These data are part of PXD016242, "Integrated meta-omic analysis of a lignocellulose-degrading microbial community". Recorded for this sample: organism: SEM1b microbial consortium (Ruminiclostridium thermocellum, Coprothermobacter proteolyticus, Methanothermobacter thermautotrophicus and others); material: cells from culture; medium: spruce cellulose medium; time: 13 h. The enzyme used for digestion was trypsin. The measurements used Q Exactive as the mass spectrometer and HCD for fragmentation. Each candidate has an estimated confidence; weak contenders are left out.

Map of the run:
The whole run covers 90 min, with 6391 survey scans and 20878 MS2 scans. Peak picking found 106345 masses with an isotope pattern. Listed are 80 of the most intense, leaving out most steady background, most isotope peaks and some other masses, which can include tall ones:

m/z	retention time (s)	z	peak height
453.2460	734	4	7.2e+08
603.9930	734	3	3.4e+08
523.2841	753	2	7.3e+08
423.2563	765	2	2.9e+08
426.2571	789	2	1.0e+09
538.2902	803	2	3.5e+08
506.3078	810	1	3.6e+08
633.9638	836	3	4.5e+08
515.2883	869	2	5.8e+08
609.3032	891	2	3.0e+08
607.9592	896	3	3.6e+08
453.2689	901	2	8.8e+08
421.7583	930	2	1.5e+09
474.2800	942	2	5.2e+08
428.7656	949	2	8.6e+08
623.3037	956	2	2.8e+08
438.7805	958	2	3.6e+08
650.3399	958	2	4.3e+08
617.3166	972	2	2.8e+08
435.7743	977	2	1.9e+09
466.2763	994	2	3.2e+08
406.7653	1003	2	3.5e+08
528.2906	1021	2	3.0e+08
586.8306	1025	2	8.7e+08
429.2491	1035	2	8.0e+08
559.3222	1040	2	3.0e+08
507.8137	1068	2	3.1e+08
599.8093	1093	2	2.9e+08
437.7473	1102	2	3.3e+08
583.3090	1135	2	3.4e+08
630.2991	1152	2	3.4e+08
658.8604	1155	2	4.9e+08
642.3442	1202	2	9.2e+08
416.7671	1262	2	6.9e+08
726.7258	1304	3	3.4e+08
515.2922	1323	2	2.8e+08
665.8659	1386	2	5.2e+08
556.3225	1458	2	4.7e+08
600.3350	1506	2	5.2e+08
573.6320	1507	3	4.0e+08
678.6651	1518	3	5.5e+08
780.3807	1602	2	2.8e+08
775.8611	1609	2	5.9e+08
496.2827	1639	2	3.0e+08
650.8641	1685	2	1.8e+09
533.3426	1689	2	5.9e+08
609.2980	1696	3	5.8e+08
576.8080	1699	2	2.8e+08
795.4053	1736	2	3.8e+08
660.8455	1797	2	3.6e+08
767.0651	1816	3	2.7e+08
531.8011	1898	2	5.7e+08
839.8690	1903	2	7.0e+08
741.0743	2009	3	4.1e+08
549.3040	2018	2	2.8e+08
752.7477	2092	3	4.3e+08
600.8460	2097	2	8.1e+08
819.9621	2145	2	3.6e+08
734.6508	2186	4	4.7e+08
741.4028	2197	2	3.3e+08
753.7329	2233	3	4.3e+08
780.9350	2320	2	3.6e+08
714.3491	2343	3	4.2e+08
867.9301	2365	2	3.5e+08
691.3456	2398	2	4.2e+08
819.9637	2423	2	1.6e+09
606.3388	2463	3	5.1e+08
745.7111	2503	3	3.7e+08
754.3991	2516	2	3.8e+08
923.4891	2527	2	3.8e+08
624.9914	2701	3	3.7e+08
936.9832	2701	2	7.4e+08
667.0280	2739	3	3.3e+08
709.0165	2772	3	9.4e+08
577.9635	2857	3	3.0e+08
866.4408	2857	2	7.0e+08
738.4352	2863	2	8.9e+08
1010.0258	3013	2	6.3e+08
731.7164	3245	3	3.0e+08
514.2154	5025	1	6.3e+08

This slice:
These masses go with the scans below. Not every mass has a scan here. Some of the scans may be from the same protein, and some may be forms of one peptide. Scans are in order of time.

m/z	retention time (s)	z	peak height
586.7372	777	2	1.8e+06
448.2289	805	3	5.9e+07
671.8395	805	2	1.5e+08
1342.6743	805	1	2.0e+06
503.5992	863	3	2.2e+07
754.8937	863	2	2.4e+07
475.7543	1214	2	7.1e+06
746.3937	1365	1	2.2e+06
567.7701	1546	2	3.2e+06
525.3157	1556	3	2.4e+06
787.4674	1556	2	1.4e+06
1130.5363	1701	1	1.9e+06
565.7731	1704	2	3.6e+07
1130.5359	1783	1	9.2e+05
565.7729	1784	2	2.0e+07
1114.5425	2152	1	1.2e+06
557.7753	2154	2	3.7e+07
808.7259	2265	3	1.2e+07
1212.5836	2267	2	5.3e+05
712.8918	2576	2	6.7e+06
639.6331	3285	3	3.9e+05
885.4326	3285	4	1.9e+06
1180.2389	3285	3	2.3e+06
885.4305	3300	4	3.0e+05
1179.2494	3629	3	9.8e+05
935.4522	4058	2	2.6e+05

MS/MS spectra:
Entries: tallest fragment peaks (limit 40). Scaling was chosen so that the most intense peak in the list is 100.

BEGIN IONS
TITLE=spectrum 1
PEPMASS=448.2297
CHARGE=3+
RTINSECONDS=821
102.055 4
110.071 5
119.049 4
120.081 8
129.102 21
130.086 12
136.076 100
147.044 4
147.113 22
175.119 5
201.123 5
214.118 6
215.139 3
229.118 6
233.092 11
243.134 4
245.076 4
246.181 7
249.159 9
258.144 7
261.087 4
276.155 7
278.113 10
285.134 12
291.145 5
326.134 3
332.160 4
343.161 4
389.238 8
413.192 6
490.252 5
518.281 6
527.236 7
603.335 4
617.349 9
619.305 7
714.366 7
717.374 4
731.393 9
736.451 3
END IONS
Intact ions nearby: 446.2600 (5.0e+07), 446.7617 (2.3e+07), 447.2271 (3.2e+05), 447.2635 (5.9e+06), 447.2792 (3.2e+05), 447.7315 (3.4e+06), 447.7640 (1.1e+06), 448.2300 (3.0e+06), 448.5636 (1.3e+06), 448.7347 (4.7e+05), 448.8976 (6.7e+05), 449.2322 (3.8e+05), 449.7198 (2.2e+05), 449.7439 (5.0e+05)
ID: FHQNVNLDEVK (confidence 0.99)
Source protein: Glutamate dehydrogenase (COPRO5265_0158, B5Y6Y1, Coprothermobacter proteolyticus)
Explained peaks: 102.055 = imm. E | 110.071 = imm. H | 120.081 = imm. F | 129.102 = y(1)-H2O | 130.086 = y(1)-NH3 | 147.113 = y(1) | 246.181 = y(2) | 285.134 = b(2) | 343.161 = NLD internal | 413.192 = b(3) | 490.252 = y(4) | 527.236 = b(4) | 603.335 = y(5) | 717.374 = y(6)

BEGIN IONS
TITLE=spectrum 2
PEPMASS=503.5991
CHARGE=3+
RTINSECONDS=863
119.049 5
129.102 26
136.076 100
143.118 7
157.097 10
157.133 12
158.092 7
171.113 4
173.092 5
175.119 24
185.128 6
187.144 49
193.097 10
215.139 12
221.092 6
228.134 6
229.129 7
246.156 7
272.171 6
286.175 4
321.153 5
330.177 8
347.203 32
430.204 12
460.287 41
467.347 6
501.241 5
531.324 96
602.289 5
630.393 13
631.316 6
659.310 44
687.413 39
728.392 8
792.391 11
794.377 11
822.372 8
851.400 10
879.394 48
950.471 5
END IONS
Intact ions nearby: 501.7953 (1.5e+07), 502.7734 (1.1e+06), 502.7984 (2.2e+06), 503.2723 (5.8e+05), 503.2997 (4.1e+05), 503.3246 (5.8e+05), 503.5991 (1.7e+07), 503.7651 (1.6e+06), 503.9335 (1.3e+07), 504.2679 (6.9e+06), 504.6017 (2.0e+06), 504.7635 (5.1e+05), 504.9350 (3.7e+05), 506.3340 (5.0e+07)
ID: GRTDATGYGVALTAR (confidence 0.99)
Source protein: Glutamate dehydrogenase (COPRO5265_0158, B5Y6Y1, Coprothermobacter proteolyticus)
Explained peaks: 129.102 = GV-CO internal | 136.076 = imm. Y | 143.118 = VA-CO internal | 157.097 = GV internal | 157.133 = AL-CO internal | 158.092 = b(3)(2+) | 171.113 = VA internal | 173.092 = AT internal | 175.119 = y(1) | 185.128 = AL internal | 187.144 = LT-CO internal | 193.097 = GY-CO internal | 215.139 = LT internal | 221.092 = GY internal | 228.134 = GVA internal | 229.129 = y(2)-NH3 | 246.156 = y(2) | 286.175 = ALT internal | 321.153 = b(7)-H2O(2+) | 330.177 = y(3)-NH3 | 347.203 = y(3) | 430.204 = b(4) | 460.287 = y(4) | 501.241 = b(5) | 531.324 = y(5) | 602.289 = b(6) | 630.393 = y(6) | 631.316 = a(7) | 659.310 = b(7) | 687.413 = y(7) | 794.377 = a(8) | 822.372 = b(8) | 851.400 = a(9) | 879.394 = b(9)

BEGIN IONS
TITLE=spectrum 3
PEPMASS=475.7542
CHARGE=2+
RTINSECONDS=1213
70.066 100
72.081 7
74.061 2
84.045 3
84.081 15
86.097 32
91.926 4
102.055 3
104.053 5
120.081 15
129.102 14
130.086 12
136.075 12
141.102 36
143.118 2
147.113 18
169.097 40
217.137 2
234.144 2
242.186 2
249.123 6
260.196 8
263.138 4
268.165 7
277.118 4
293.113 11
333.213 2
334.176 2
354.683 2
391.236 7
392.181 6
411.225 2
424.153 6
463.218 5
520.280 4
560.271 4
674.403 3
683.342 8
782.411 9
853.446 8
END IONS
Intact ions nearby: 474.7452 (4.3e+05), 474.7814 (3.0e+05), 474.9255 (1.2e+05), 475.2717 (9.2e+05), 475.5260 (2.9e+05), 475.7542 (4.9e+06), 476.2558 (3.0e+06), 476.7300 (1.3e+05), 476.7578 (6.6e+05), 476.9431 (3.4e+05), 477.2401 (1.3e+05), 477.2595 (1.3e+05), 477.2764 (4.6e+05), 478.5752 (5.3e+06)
ID: PAVYEMLK (confidence 0.99)
Source protein: Glutamate dehydrogenase (COPRO5265_0158, B5Y6Y1, Coprothermobacter proteolyticus)
Explained peaks: 70.066 = imm. P | 72.081 = imm. V | 84.045 = imm. E-H2O | 84.081 = imm. K-NH3 | 86.097 = imm. L/I | 102.055 = imm. E | 104.053 = imm. M | 129.102 = y(1)-H2O | 130.086 = y(1)-NH3 | 136.075 = imm. Y | 141.102 = a(2) | 147.113 = y(1) | 169.097 = b(2) | 242.186 = y(2)-H2O | 260.196 = y(2) | 263.138 = VY internal | 268.165 = b(3) | 293.113 = YE internal | 334.176 = AVY internal | 391.236 = y(3) | 392.181 = VYE internal | 424.153 = YEM internal | 463.218 = AVYE internal | 520.280 = y(4) | 560.271 = b(5) | 683.342 = y(5) | 782.411 = y(6) | 853.446 = y(7)

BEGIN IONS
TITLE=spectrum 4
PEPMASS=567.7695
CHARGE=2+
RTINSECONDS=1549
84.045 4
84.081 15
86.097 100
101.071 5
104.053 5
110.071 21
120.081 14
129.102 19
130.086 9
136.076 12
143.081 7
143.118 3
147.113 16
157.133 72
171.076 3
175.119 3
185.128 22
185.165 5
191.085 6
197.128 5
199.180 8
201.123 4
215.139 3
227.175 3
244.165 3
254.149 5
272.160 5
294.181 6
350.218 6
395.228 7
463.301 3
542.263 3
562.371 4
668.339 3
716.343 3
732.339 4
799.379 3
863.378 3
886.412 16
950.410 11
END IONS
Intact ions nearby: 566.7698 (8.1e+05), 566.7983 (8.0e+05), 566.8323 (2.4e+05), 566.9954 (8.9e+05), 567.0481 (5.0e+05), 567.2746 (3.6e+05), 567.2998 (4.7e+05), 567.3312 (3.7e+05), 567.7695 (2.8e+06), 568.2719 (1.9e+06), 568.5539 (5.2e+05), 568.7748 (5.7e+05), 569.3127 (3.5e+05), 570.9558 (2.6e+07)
ID: ALSMW[Trp->Kynurenin]M[Oxidation]TFK (confidence 0.90)
Source protein: Glutamate dehydrogenase (COPRO5265_0158, B5Y6Y1, Coprothermobacter proteolyticus)
Explained peaks: 84.081 = imm. K-NH3 | 86.097 = imm. L/I | 104.053 = imm. M | 120.081 = imm. F | 129.102 = y(1)-H2O | 130.086 = y(1)-NH3 | 147.113 = y(1) | 157.133 = a(2) | 185.128 = b(2) | 201.123 = LS internal | 244.165 = a(3) | 254.149 = b(3)-H2O | 272.160 = b(3) | 294.181 = y(2) | 395.228 = y(3) | 542.263 = y(4) | 668.339 = y(5)-CH4SO | 732.339 = y(5) | 799.379 = y(6)-CH4SO | 863.378 = y(6) | 886.412 = y(7)-CH4SO | 950.410 = y(7)

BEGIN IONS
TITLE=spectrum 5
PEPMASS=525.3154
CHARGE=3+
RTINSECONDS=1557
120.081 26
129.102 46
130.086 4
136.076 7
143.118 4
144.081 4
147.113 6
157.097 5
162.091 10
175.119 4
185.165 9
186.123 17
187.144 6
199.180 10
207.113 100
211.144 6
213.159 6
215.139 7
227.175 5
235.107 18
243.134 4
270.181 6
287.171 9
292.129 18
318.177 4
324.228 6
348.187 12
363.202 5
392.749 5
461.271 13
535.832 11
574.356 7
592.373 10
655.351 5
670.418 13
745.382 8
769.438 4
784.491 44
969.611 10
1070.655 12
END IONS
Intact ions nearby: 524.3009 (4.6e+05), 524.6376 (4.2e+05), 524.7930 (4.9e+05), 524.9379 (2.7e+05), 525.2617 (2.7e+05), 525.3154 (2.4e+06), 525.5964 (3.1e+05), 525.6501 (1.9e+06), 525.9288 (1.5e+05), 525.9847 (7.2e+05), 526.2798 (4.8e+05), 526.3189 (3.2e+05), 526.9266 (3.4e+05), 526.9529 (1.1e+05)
ID: SFGVITGKPLILGGSK (confidence 0.99)
Source protein: Glutamate dehydrogenase (COPRO5265_0158, B5Y6Y1, Coprothermobacter proteolyticus)
Explained peaks: 120.081 = imm. F | 129.102 = y(1)-H2O | 130.086 = y(1)-NH3 | 147.113 = y(1) | 157.097 = GV internal | 185.165 = VI-CO internal | 186.123 = GK internal | 187.144 = IT-CO internal | 199.180 = LI-CO internal | 207.113 = a(2) | 211.144 = PL internal | 213.159 = VI internal | 215.139 = IT internal | 227.175 = LI internal | 235.107 = b(2) | 270.181 = GVI internal | 287.171 = TGK internal | 292.129 = b(3) | 324.228 = PLI internal | 348.187 = y(4) | 392.749 = y(8)(2+) | 461.271 = y(5) | 535.832 = y(11)(2+) | 574.356 = y(6) | 592.373 = y(12)(2+) | 670.418 = y(14)(2+) | 784.491 = y(8) | 969.611 = y(10) | 1070.655 = y(11)

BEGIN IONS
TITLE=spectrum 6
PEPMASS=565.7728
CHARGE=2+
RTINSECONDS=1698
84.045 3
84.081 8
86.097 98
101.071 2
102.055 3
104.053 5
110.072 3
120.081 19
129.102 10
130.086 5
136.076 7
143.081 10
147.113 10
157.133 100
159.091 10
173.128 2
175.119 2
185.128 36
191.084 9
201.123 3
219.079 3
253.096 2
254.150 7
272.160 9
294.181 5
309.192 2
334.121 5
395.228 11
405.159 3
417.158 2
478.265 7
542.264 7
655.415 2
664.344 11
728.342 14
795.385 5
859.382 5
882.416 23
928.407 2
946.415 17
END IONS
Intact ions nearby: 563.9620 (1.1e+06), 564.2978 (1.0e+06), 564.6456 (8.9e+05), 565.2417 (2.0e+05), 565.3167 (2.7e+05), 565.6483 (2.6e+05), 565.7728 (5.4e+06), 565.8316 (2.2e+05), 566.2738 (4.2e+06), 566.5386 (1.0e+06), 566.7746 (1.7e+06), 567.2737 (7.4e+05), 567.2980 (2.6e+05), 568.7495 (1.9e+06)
Relative to scan 4, the neutral mass is about 3.99 Da lighter. Shared peaks include scan 4's b(2), b(3), y(1), y(2), y(3) and y(4). Moved by the same mass: that scan's y(5) to 728.342, y(6) to 859.382, y(7) to 946.415.
ID: ALSMWM[Oxidation]TFK (confidence 0.99)
Source protein: Glutamate dehydrogenase (COPRO5265_0158, B5Y6Y1, Coprothermobacter proteolyticus)
Explained peaks: 84.081 = imm. K-NH3 | 86.097 = imm. L/I | 104.053 = imm. M | 120.081 = imm. F | 129.102 = y(1)-H2O | 130.086 = y(1)-NH3 | 147.113 = y(1) | 157.133 = a(2) | 159.091 = imm. W | 173.128 = LS-CO internal | 185.128 = b(2) | 191.084 = SM-CO internal | 201.123 = LS internal | 219.079 = SM internal | 254.150 = b(3)-H2O | 272.160 = b(3) | 294.181 = y(2) | 334.121 = WM[Oxidation] internal | 395.228 = y(3) | 405.159 = SMW internal | 478.265 = y(4)-CH4SO | 542.264 = y(4) | 664.344 = y(5)-CH4SO | 728.342 = y(5) | 795.385 = y(6)-CH4SO | 859.382 = y(6) | 882.416 = y(7)-CH4SO | 928.407 = y(7)-H2O | 946.415 = y(7)

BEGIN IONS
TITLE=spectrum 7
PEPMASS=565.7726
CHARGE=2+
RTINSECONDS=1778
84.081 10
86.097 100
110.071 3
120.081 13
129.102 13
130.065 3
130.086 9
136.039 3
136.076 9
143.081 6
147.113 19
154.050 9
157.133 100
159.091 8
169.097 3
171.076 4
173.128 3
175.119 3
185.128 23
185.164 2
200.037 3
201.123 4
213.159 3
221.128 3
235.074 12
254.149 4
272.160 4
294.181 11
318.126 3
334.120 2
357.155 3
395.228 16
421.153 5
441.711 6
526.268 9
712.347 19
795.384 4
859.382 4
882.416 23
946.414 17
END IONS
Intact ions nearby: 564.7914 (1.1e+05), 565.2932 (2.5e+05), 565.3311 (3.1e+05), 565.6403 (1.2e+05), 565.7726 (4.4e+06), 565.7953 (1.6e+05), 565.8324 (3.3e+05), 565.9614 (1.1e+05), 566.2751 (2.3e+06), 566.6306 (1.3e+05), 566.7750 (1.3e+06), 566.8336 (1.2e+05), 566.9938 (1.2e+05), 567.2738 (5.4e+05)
The same precursor as scan 6. A modification may sit on another residue here, which would move the fragments between the two sites. Shared peaks include that scan's b(2), b(3), y(1), y(2), y(3), y(6) and y(7).
ID: ALSM[Oxidation]WMTFK (confidence 0.99)
Source protein: Glutamate dehydrogenase (COPRO5265_0158, B5Y6Y1, Coprothermobacter proteolyticus)
Explained peaks: 84.081 = imm. K-NH3 | 86.097 = imm. L/I | 120.081 = imm. F | 129.102 = y(1)-H2O | 130.086 = y(1)-NH3 | 147.113 = y(1) | 157.133 = a(2) | 159.091 = imm. W | 173.128 = LS-CO internal | 185.128 = b(2) | 201.123 = LS internal | 235.074 = SM[Oxidation] internal | 254.149 = b(3)-H2O | 272.160 = b(3) | 294.181 = y(2) | 318.126 = WM internal | 334.120 = M[Oxidation]W internal | 395.228 = y(3) | 421.153 = SM[Oxidation]W internal | 526.268 = y(4) | 712.347 = y(5) | 795.384 = y(6)-CH4SO | 859.382 = y(6) | 882.416 = y(7)-CH4SO | 946.414 = y(7)

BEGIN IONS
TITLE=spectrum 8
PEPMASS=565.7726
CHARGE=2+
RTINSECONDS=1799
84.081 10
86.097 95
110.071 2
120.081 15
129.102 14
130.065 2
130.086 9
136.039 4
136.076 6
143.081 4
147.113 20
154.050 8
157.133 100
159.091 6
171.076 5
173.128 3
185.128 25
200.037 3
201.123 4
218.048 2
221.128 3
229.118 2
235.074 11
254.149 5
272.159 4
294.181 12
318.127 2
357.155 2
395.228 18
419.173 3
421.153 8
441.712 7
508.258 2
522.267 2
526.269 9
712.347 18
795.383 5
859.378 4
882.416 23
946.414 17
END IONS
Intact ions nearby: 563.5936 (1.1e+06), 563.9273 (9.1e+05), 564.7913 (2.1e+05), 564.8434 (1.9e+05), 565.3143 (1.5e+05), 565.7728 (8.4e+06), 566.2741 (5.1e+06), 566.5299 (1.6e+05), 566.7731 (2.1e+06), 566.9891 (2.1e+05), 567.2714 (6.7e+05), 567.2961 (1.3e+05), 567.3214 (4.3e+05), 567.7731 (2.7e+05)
The same precursor as scan 7 and at about the same time. Recurring here: that scan's b(3), y(1), y(2), y(3), y(4), y(5), y(6) and y(7).
ID: ALSM[Oxidation]WMTFK (confidence 0.99)
Source protein: Glutamate dehydrogenase (COPRO5265_0158, B5Y6Y1, Coprothermobacter proteolyticus)
Explained peaks: 84.081 = imm. K-NH3 | 86.097 = imm. L/I | 120.081 = imm. F | 129.102 = y(1)-H2O | 130.086 = y(1)-NH3 | 147.113 = y(1) | 157.133 = a(2) | 159.091 = imm. W | 173.128 = LS-CO internal | 185.128 = b(2) | 201.123 = LS internal | 235.074 = SM[Oxidation] internal | 254.149 = b(3)-H2O | 272.159 = b(3) | 294.181 = y(2) | 318.127 = WM internal | 395.228 = y(3) | 419.173 = WMT internal | 421.153 = SM[Oxidation]W internal | 508.258 = y(4)-H2O | 526.269 = y(4) | 712.347 = y(5) | 795.383 = y(6)-CH4SO | 859.378 = y(6) | 882.416 = y(7)-CH4SO | 946.414 = y(7)

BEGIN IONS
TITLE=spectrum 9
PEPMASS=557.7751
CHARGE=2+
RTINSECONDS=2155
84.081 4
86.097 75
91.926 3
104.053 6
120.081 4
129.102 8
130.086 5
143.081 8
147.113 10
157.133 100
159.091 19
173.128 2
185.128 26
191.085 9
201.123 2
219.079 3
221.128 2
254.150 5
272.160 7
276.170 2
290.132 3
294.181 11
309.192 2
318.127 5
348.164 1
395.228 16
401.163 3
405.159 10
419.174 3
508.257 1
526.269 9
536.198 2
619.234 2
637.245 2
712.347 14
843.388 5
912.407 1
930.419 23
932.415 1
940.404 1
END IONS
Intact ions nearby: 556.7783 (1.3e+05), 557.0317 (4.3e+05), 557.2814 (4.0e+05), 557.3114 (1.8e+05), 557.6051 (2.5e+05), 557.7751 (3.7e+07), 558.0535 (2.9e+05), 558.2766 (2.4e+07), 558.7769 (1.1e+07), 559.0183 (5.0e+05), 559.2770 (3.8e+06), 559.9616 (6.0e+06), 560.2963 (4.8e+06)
Compared with scan 7, this peptide measures about 16.00 Da lighter. Recurring here: that scan's b(2), b(3), y(1), y(2), y(3), y(4) and y(5). Moved by the same mass: scan 7's y(6) to 843.388, y(7) to 930.419.
ID: ALSMWMTFK (confidence 0.99)
Source protein: Glutamate dehydrogenase (COPRO5265_0158, B5Y6Y1, Coprothermobacter proteolyticus)
Explained peaks: 84.081 = imm. K-NH3 | 86.097 = imm. L/I | 104.053 = imm. M | 120.081 = imm. F | 129.102 = y(1)-H2O | 130.086 = y(1)-NH3 | 147.113 = y(1) | 157.133 = a(2) | 159.091 = imm. W | 173.128 = LS-CO internal | 185.128 = b(2) | 191.085 = SM-CO internal | 201.123 = LS internal | 219.079 = SM internal | 254.150 = b(3)-H2O | 272.160 = b(3) | 276.170 = y(2)-H2O | 290.132 = MW-CO internal | 294.181 = y(2) | 318.127 = MW internal | 348.164 = y(5)-NH3(2+) | 395.228 = y(3) | 401.163 = WMT-H2O internal | 405.159 = SMW internal | 419.174 = WMT internal | 508.257 = y(4)-H2O | 526.269 = y(4) | 536.198 = SMWM internal | 712.347 = y(5) | 843.388 = y(6) | 912.407 = y(7)-H2O | 930.419 = y(7)

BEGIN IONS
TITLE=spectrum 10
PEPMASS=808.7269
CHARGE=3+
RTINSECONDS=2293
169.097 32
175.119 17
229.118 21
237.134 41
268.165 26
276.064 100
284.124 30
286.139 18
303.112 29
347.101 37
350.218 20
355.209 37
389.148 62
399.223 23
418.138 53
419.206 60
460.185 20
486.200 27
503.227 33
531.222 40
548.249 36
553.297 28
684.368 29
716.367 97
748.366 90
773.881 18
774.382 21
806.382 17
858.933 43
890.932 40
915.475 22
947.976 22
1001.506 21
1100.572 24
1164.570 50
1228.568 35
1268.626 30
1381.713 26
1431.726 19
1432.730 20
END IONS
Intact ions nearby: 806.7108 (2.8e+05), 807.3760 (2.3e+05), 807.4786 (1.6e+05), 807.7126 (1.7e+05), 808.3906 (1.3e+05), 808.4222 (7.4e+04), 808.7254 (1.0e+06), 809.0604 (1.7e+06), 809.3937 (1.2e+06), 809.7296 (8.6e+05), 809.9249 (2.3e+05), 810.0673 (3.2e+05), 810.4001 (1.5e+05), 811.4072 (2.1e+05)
ID: AAC[Carbamidomethyl]DLLGLDPAVYEM[Oxidation]LKEPM[Oxidation]R (confidence 0.90)
Source protein: Glutamate dehydrogenase (COPRO5265_0158, B5Y6Y1, Coprothermobacter proteolyticus)
Explained peaks: 175.119 = y(1) | 268.165 = PAV internal | 284.124 = DPA internal | 286.139 = GLD internal | 303.112 = b(3) | 347.101 = AC[Carbamidomethyl]D internal | 355.209 = y(3)-CH4SO | 389.148 = C[Carbamidomethyl]DL internal | 399.223 = DLLG internal | 418.138 = b(4) | 419.206 = y(3) | 460.185 = AC[Carbamidomethyl]DL internal | 503.227 = a(5) | 531.222 = b(5) | 548.249 = y(4) | 716.367 = y(12)-CH4SO(2+) | 748.366 = y(12)(2+) | 858.933 = y(15)-CH4SO(2+) | 890.932 = y(15)(2+) | 1001.506 = y(8)-CH4SO | 1164.570 = y(9)-CH4SO | 1228.568 = y(9) | 1431.726 = y(12)-CH4SO | 1432.730 = y(12)-CH4SO+i

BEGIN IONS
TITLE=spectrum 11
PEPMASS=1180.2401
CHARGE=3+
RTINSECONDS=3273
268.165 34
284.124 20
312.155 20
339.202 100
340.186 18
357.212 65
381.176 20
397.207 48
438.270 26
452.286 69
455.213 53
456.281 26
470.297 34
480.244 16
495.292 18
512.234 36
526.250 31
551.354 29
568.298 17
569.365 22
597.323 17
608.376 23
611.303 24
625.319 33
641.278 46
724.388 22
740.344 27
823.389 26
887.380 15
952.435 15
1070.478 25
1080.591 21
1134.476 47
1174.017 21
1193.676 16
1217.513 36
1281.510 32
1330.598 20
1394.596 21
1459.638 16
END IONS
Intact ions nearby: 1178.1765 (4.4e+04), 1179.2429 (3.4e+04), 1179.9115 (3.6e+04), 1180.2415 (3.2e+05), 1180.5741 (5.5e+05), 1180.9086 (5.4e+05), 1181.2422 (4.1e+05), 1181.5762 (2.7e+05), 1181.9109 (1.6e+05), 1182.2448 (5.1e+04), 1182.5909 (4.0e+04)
ID: unidentified

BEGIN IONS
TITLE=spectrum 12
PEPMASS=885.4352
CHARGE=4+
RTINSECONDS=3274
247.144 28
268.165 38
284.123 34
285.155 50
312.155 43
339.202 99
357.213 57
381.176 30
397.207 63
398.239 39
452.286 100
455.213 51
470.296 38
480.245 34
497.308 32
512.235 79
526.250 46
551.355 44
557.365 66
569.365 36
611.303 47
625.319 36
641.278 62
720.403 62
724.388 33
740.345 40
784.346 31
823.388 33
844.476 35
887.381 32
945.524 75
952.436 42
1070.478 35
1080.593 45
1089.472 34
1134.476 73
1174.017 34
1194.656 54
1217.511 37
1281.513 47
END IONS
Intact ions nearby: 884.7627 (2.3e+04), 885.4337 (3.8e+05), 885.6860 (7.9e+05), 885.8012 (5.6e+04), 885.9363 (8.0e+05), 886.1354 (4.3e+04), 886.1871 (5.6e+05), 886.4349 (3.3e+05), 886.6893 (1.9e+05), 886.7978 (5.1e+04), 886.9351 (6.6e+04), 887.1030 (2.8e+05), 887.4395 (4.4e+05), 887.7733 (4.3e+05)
ID: not identified

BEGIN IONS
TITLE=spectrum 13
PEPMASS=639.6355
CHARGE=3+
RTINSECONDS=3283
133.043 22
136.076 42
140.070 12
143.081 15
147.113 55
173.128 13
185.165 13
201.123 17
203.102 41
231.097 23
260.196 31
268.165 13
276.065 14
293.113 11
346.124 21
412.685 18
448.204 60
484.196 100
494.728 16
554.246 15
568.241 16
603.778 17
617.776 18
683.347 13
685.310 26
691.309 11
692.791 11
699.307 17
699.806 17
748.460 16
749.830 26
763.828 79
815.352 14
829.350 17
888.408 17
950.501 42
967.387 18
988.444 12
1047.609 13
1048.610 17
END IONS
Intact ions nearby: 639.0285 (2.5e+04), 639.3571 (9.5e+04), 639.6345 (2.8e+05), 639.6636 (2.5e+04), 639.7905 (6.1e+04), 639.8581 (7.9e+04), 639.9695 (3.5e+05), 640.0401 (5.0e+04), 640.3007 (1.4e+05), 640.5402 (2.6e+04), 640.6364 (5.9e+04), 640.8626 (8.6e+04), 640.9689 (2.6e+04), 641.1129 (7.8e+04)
ID: AAC[Carbamidomethyl]DLLGLDPAVYEMLK + a potassium ion in place of a proton (+37.956 Da) (site open) (confidence 0.40)
Source protein: Glutamate dehydrogenase (COPRO5265_0158, B5Y6Y1, Coprothermobacter proteolyticus), if the peptide is right
Explained peaks: 133.043 = imm. C(cam) | 136.076 = imm. Y | 143.081 = b(2) | 147.113 = y(1) | 260.196 = y(2) | 268.165 = PAV internal | 683.347 = y(5) | 691.309 = PAVYEM internal | 950.501 = y(8) | 967.387 = b(9)

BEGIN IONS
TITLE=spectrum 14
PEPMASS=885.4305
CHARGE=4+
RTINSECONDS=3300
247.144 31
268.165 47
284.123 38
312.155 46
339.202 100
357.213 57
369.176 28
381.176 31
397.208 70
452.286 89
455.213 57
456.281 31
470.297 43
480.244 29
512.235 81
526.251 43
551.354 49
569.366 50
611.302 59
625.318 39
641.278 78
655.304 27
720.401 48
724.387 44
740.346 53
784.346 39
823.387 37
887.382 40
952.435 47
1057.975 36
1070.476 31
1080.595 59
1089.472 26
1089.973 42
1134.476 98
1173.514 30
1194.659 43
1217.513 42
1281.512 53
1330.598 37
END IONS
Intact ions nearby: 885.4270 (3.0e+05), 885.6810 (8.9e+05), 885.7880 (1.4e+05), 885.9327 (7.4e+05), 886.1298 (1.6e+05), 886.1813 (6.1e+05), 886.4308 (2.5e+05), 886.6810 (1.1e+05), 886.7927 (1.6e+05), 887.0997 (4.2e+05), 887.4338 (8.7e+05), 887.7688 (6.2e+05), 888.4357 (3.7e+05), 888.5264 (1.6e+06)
ID: no reliable match

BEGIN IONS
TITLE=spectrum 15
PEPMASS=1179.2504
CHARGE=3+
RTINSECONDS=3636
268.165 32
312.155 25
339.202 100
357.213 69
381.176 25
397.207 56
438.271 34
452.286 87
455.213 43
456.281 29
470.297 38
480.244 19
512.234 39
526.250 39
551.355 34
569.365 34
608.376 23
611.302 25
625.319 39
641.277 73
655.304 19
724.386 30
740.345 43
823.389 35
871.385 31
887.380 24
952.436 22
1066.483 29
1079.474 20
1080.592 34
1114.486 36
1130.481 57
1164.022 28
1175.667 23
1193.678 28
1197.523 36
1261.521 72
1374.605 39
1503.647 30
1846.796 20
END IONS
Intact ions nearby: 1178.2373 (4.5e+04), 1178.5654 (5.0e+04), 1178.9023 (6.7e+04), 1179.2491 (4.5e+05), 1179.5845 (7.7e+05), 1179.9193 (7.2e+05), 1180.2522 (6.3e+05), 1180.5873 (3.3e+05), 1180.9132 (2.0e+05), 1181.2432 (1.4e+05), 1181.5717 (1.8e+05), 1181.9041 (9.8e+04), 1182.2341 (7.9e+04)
ID: AIATIVGPELDIPAPDVGTNAEIM[Oxidation]AWMVDEYSK with an M+3 precursor (confidence 0.60); else AIATIVGPELDIPAPDVGTNAEIMAWM[Oxidation]VDEYSK with an M+3 precursor (confidence 0.20)
The site of the modification is ambiguous.
Source protein: Glutamate dehydrogenase (COPRO5265_0158, B5Y6Y1, Coprothermobacter proteolyticus), if the peptide is right
Explained peaks, taking the likeliest candidate: 312.155 = PDV internal | 339.202 = b(4)-H2O | 357.213 = b(4) | 381.176 = PAPD internal | 397.207 = y(3) | 452.286 = b(5)-H2O | 455.213 = PELD internal | 470.297 = b(5) | 480.244 = PAPDV internal | 526.250 = y(4) | 551.355 = b(6)-H2O | 569.365 = b(6) | 608.376 = b(7)-H2O | 641.277 = y(5) | 740.345 = y(6) | 871.385 = y(7) | 1080.592 = b(11) | 1175.667 = b(12)-H2O | 1193.678 = b(12)

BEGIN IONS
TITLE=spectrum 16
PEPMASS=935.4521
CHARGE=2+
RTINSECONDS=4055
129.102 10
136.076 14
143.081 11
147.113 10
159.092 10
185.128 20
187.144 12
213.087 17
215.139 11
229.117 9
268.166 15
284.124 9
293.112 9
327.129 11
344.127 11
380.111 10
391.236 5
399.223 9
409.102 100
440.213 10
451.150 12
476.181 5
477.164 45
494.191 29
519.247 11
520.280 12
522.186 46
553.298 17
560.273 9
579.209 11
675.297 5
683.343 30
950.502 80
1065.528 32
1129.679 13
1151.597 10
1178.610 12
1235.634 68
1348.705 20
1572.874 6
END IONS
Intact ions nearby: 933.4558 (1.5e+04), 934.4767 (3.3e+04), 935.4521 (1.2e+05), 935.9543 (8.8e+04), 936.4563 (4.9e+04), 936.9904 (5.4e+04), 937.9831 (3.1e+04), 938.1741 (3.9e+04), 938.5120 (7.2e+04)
Relative to scan 3, this peptide measures about 919.40 Da heavier. The peaks in common include scan 3's y(1), y(3), y(4) and y(5).
ID: AAC[Trioxidation]DLLGLDPAVYEMLK (confidence 0.85)
Source protein: Glutamate dehydrogenase (COPRO5265_0158, B5Y6Y1, Coprothermobacter proteolyticus)
Explained peaks: 129.102 = y(1)-H2O | 136.076 = imm. Y | 143.081 = b(2) | 147.113 = y(1) | 213.087 = DP internal | 229.117 = DL internal | 268.166 = PAV internal | 284.124 = DPA internal | 293.112 = YE internal | 380.111 = C[Trioxidation]DL internal | 391.236 = y(3) | 399.223 = DLLG internal | 409.102 = b(4) | 451.150 = AC[Trioxidation]DL internal | 494.191 = a(5) | 520.280 = y(4) | 522.186 = b(5) | 560.273 = PAVYE internal | 683.343 = y(5) | 950.502 = y(8) | 1065.528 = y(9) | 1178.610 = y(10) | 1235.634 = y(11) | 1348.705 = y(12)

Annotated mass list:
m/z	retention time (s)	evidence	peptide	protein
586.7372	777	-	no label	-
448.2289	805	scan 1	FHQNVNLDEVK	Glutamate dehydrogenase (B5Y6Y1)
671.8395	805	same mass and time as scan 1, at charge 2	FHQNVNLDEVK	Glutamate dehydrogenase (B5Y6Y1)
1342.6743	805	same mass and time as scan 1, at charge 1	FHQNVNLDEVK	Glutamate dehydrogenase (B5Y6Y1)
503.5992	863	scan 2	GRTDATGYGVALTAR	Glutamate dehydrogenase (B5Y6Y1)
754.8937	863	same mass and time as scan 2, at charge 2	GRTDATGYGVALTAR	Glutamate dehydrogenase (B5Y6Y1)
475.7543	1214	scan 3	PAVYEMLK	Glutamate dehydrogenase (B5Y6Y1)
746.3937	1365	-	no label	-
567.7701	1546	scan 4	ALSMW[Trp->Kynurenin]M[Oxidation]TFK	Glutamate dehydrogenase (B5Y6Y1)
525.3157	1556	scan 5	SFGVITGKPLILGGSK	Glutamate dehydrogenase (B5Y6Y1)
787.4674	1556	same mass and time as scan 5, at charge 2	SFGVITGKPLILGGSK	Glutamate dehydrogenase (B5Y6Y1)
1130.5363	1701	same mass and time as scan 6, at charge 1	ALSMWM[Oxidation]TFK	Glutamate dehydrogenase (B5Y6Y1)
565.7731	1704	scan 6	ALSMWM[Oxidation]TFK	Glutamate dehydrogenase (B5Y6Y1)
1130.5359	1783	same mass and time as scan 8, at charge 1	ALSM[Oxidation]WMTFK	Glutamate dehydrogenase (B5Y6Y1)
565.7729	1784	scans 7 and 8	ALSM[Oxidation]WMTFK	Glutamate dehydrogenase (B5Y6Y1)
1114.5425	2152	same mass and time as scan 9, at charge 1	ALSMWMTFK	Glutamate dehydrogenase (B5Y6Y1)
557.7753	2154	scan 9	ALSMWMTFK	Glutamate dehydrogenase (B5Y6Y1)
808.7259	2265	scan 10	AAC[Carbamidomethyl]DLLGLDPAVYEM[Oxidation]LKEPM[Oxidation]R	Glutamate dehydrogenase (B5Y6Y1)
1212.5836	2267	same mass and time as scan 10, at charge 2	AAC[Carbamidomethyl]DLLGLDPAVYEM[Oxidation]LKEPM[Oxidation]R	Glutamate dehydrogenase (B5Y6Y1)
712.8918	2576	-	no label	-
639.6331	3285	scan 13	AAC[Carbamidomethyl]DLLGLDPAVYEMLK with a potassium ion in place of a proton (+37.956 Da) (unlocalised) (only a guess)	Glutamate dehydrogenase (B5Y6Y1), if the peptide is right
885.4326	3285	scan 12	no label	-
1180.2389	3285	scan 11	no label	-
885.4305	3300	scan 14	no label	-
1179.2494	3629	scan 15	AIATIVGPELDIPAPDVGTNAEIM[Oxidation]AWMVDEYSK with an M+3 precursor (uncertain)	Glutamate dehydrogenase (B5Y6Y1), if the peptide is right
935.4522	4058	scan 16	AAC[Trioxidation]DLLGLDPAVYEMLK	Glutamate dehydrogenase (B5Y6Y1)

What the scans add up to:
- Scans 1, 2, 3, 4, 5, 6, 7, 8, 9, 10 and 16: 7 peptides of Glutamate dehydrogenase (COPRO5265_0158, B5Y6Y1, Coprothermobacter proteolyticus). These scans cover residues 18-38, 76-95 and 170-200 of its 416 residues. Scans 13 and 15 may belong here too.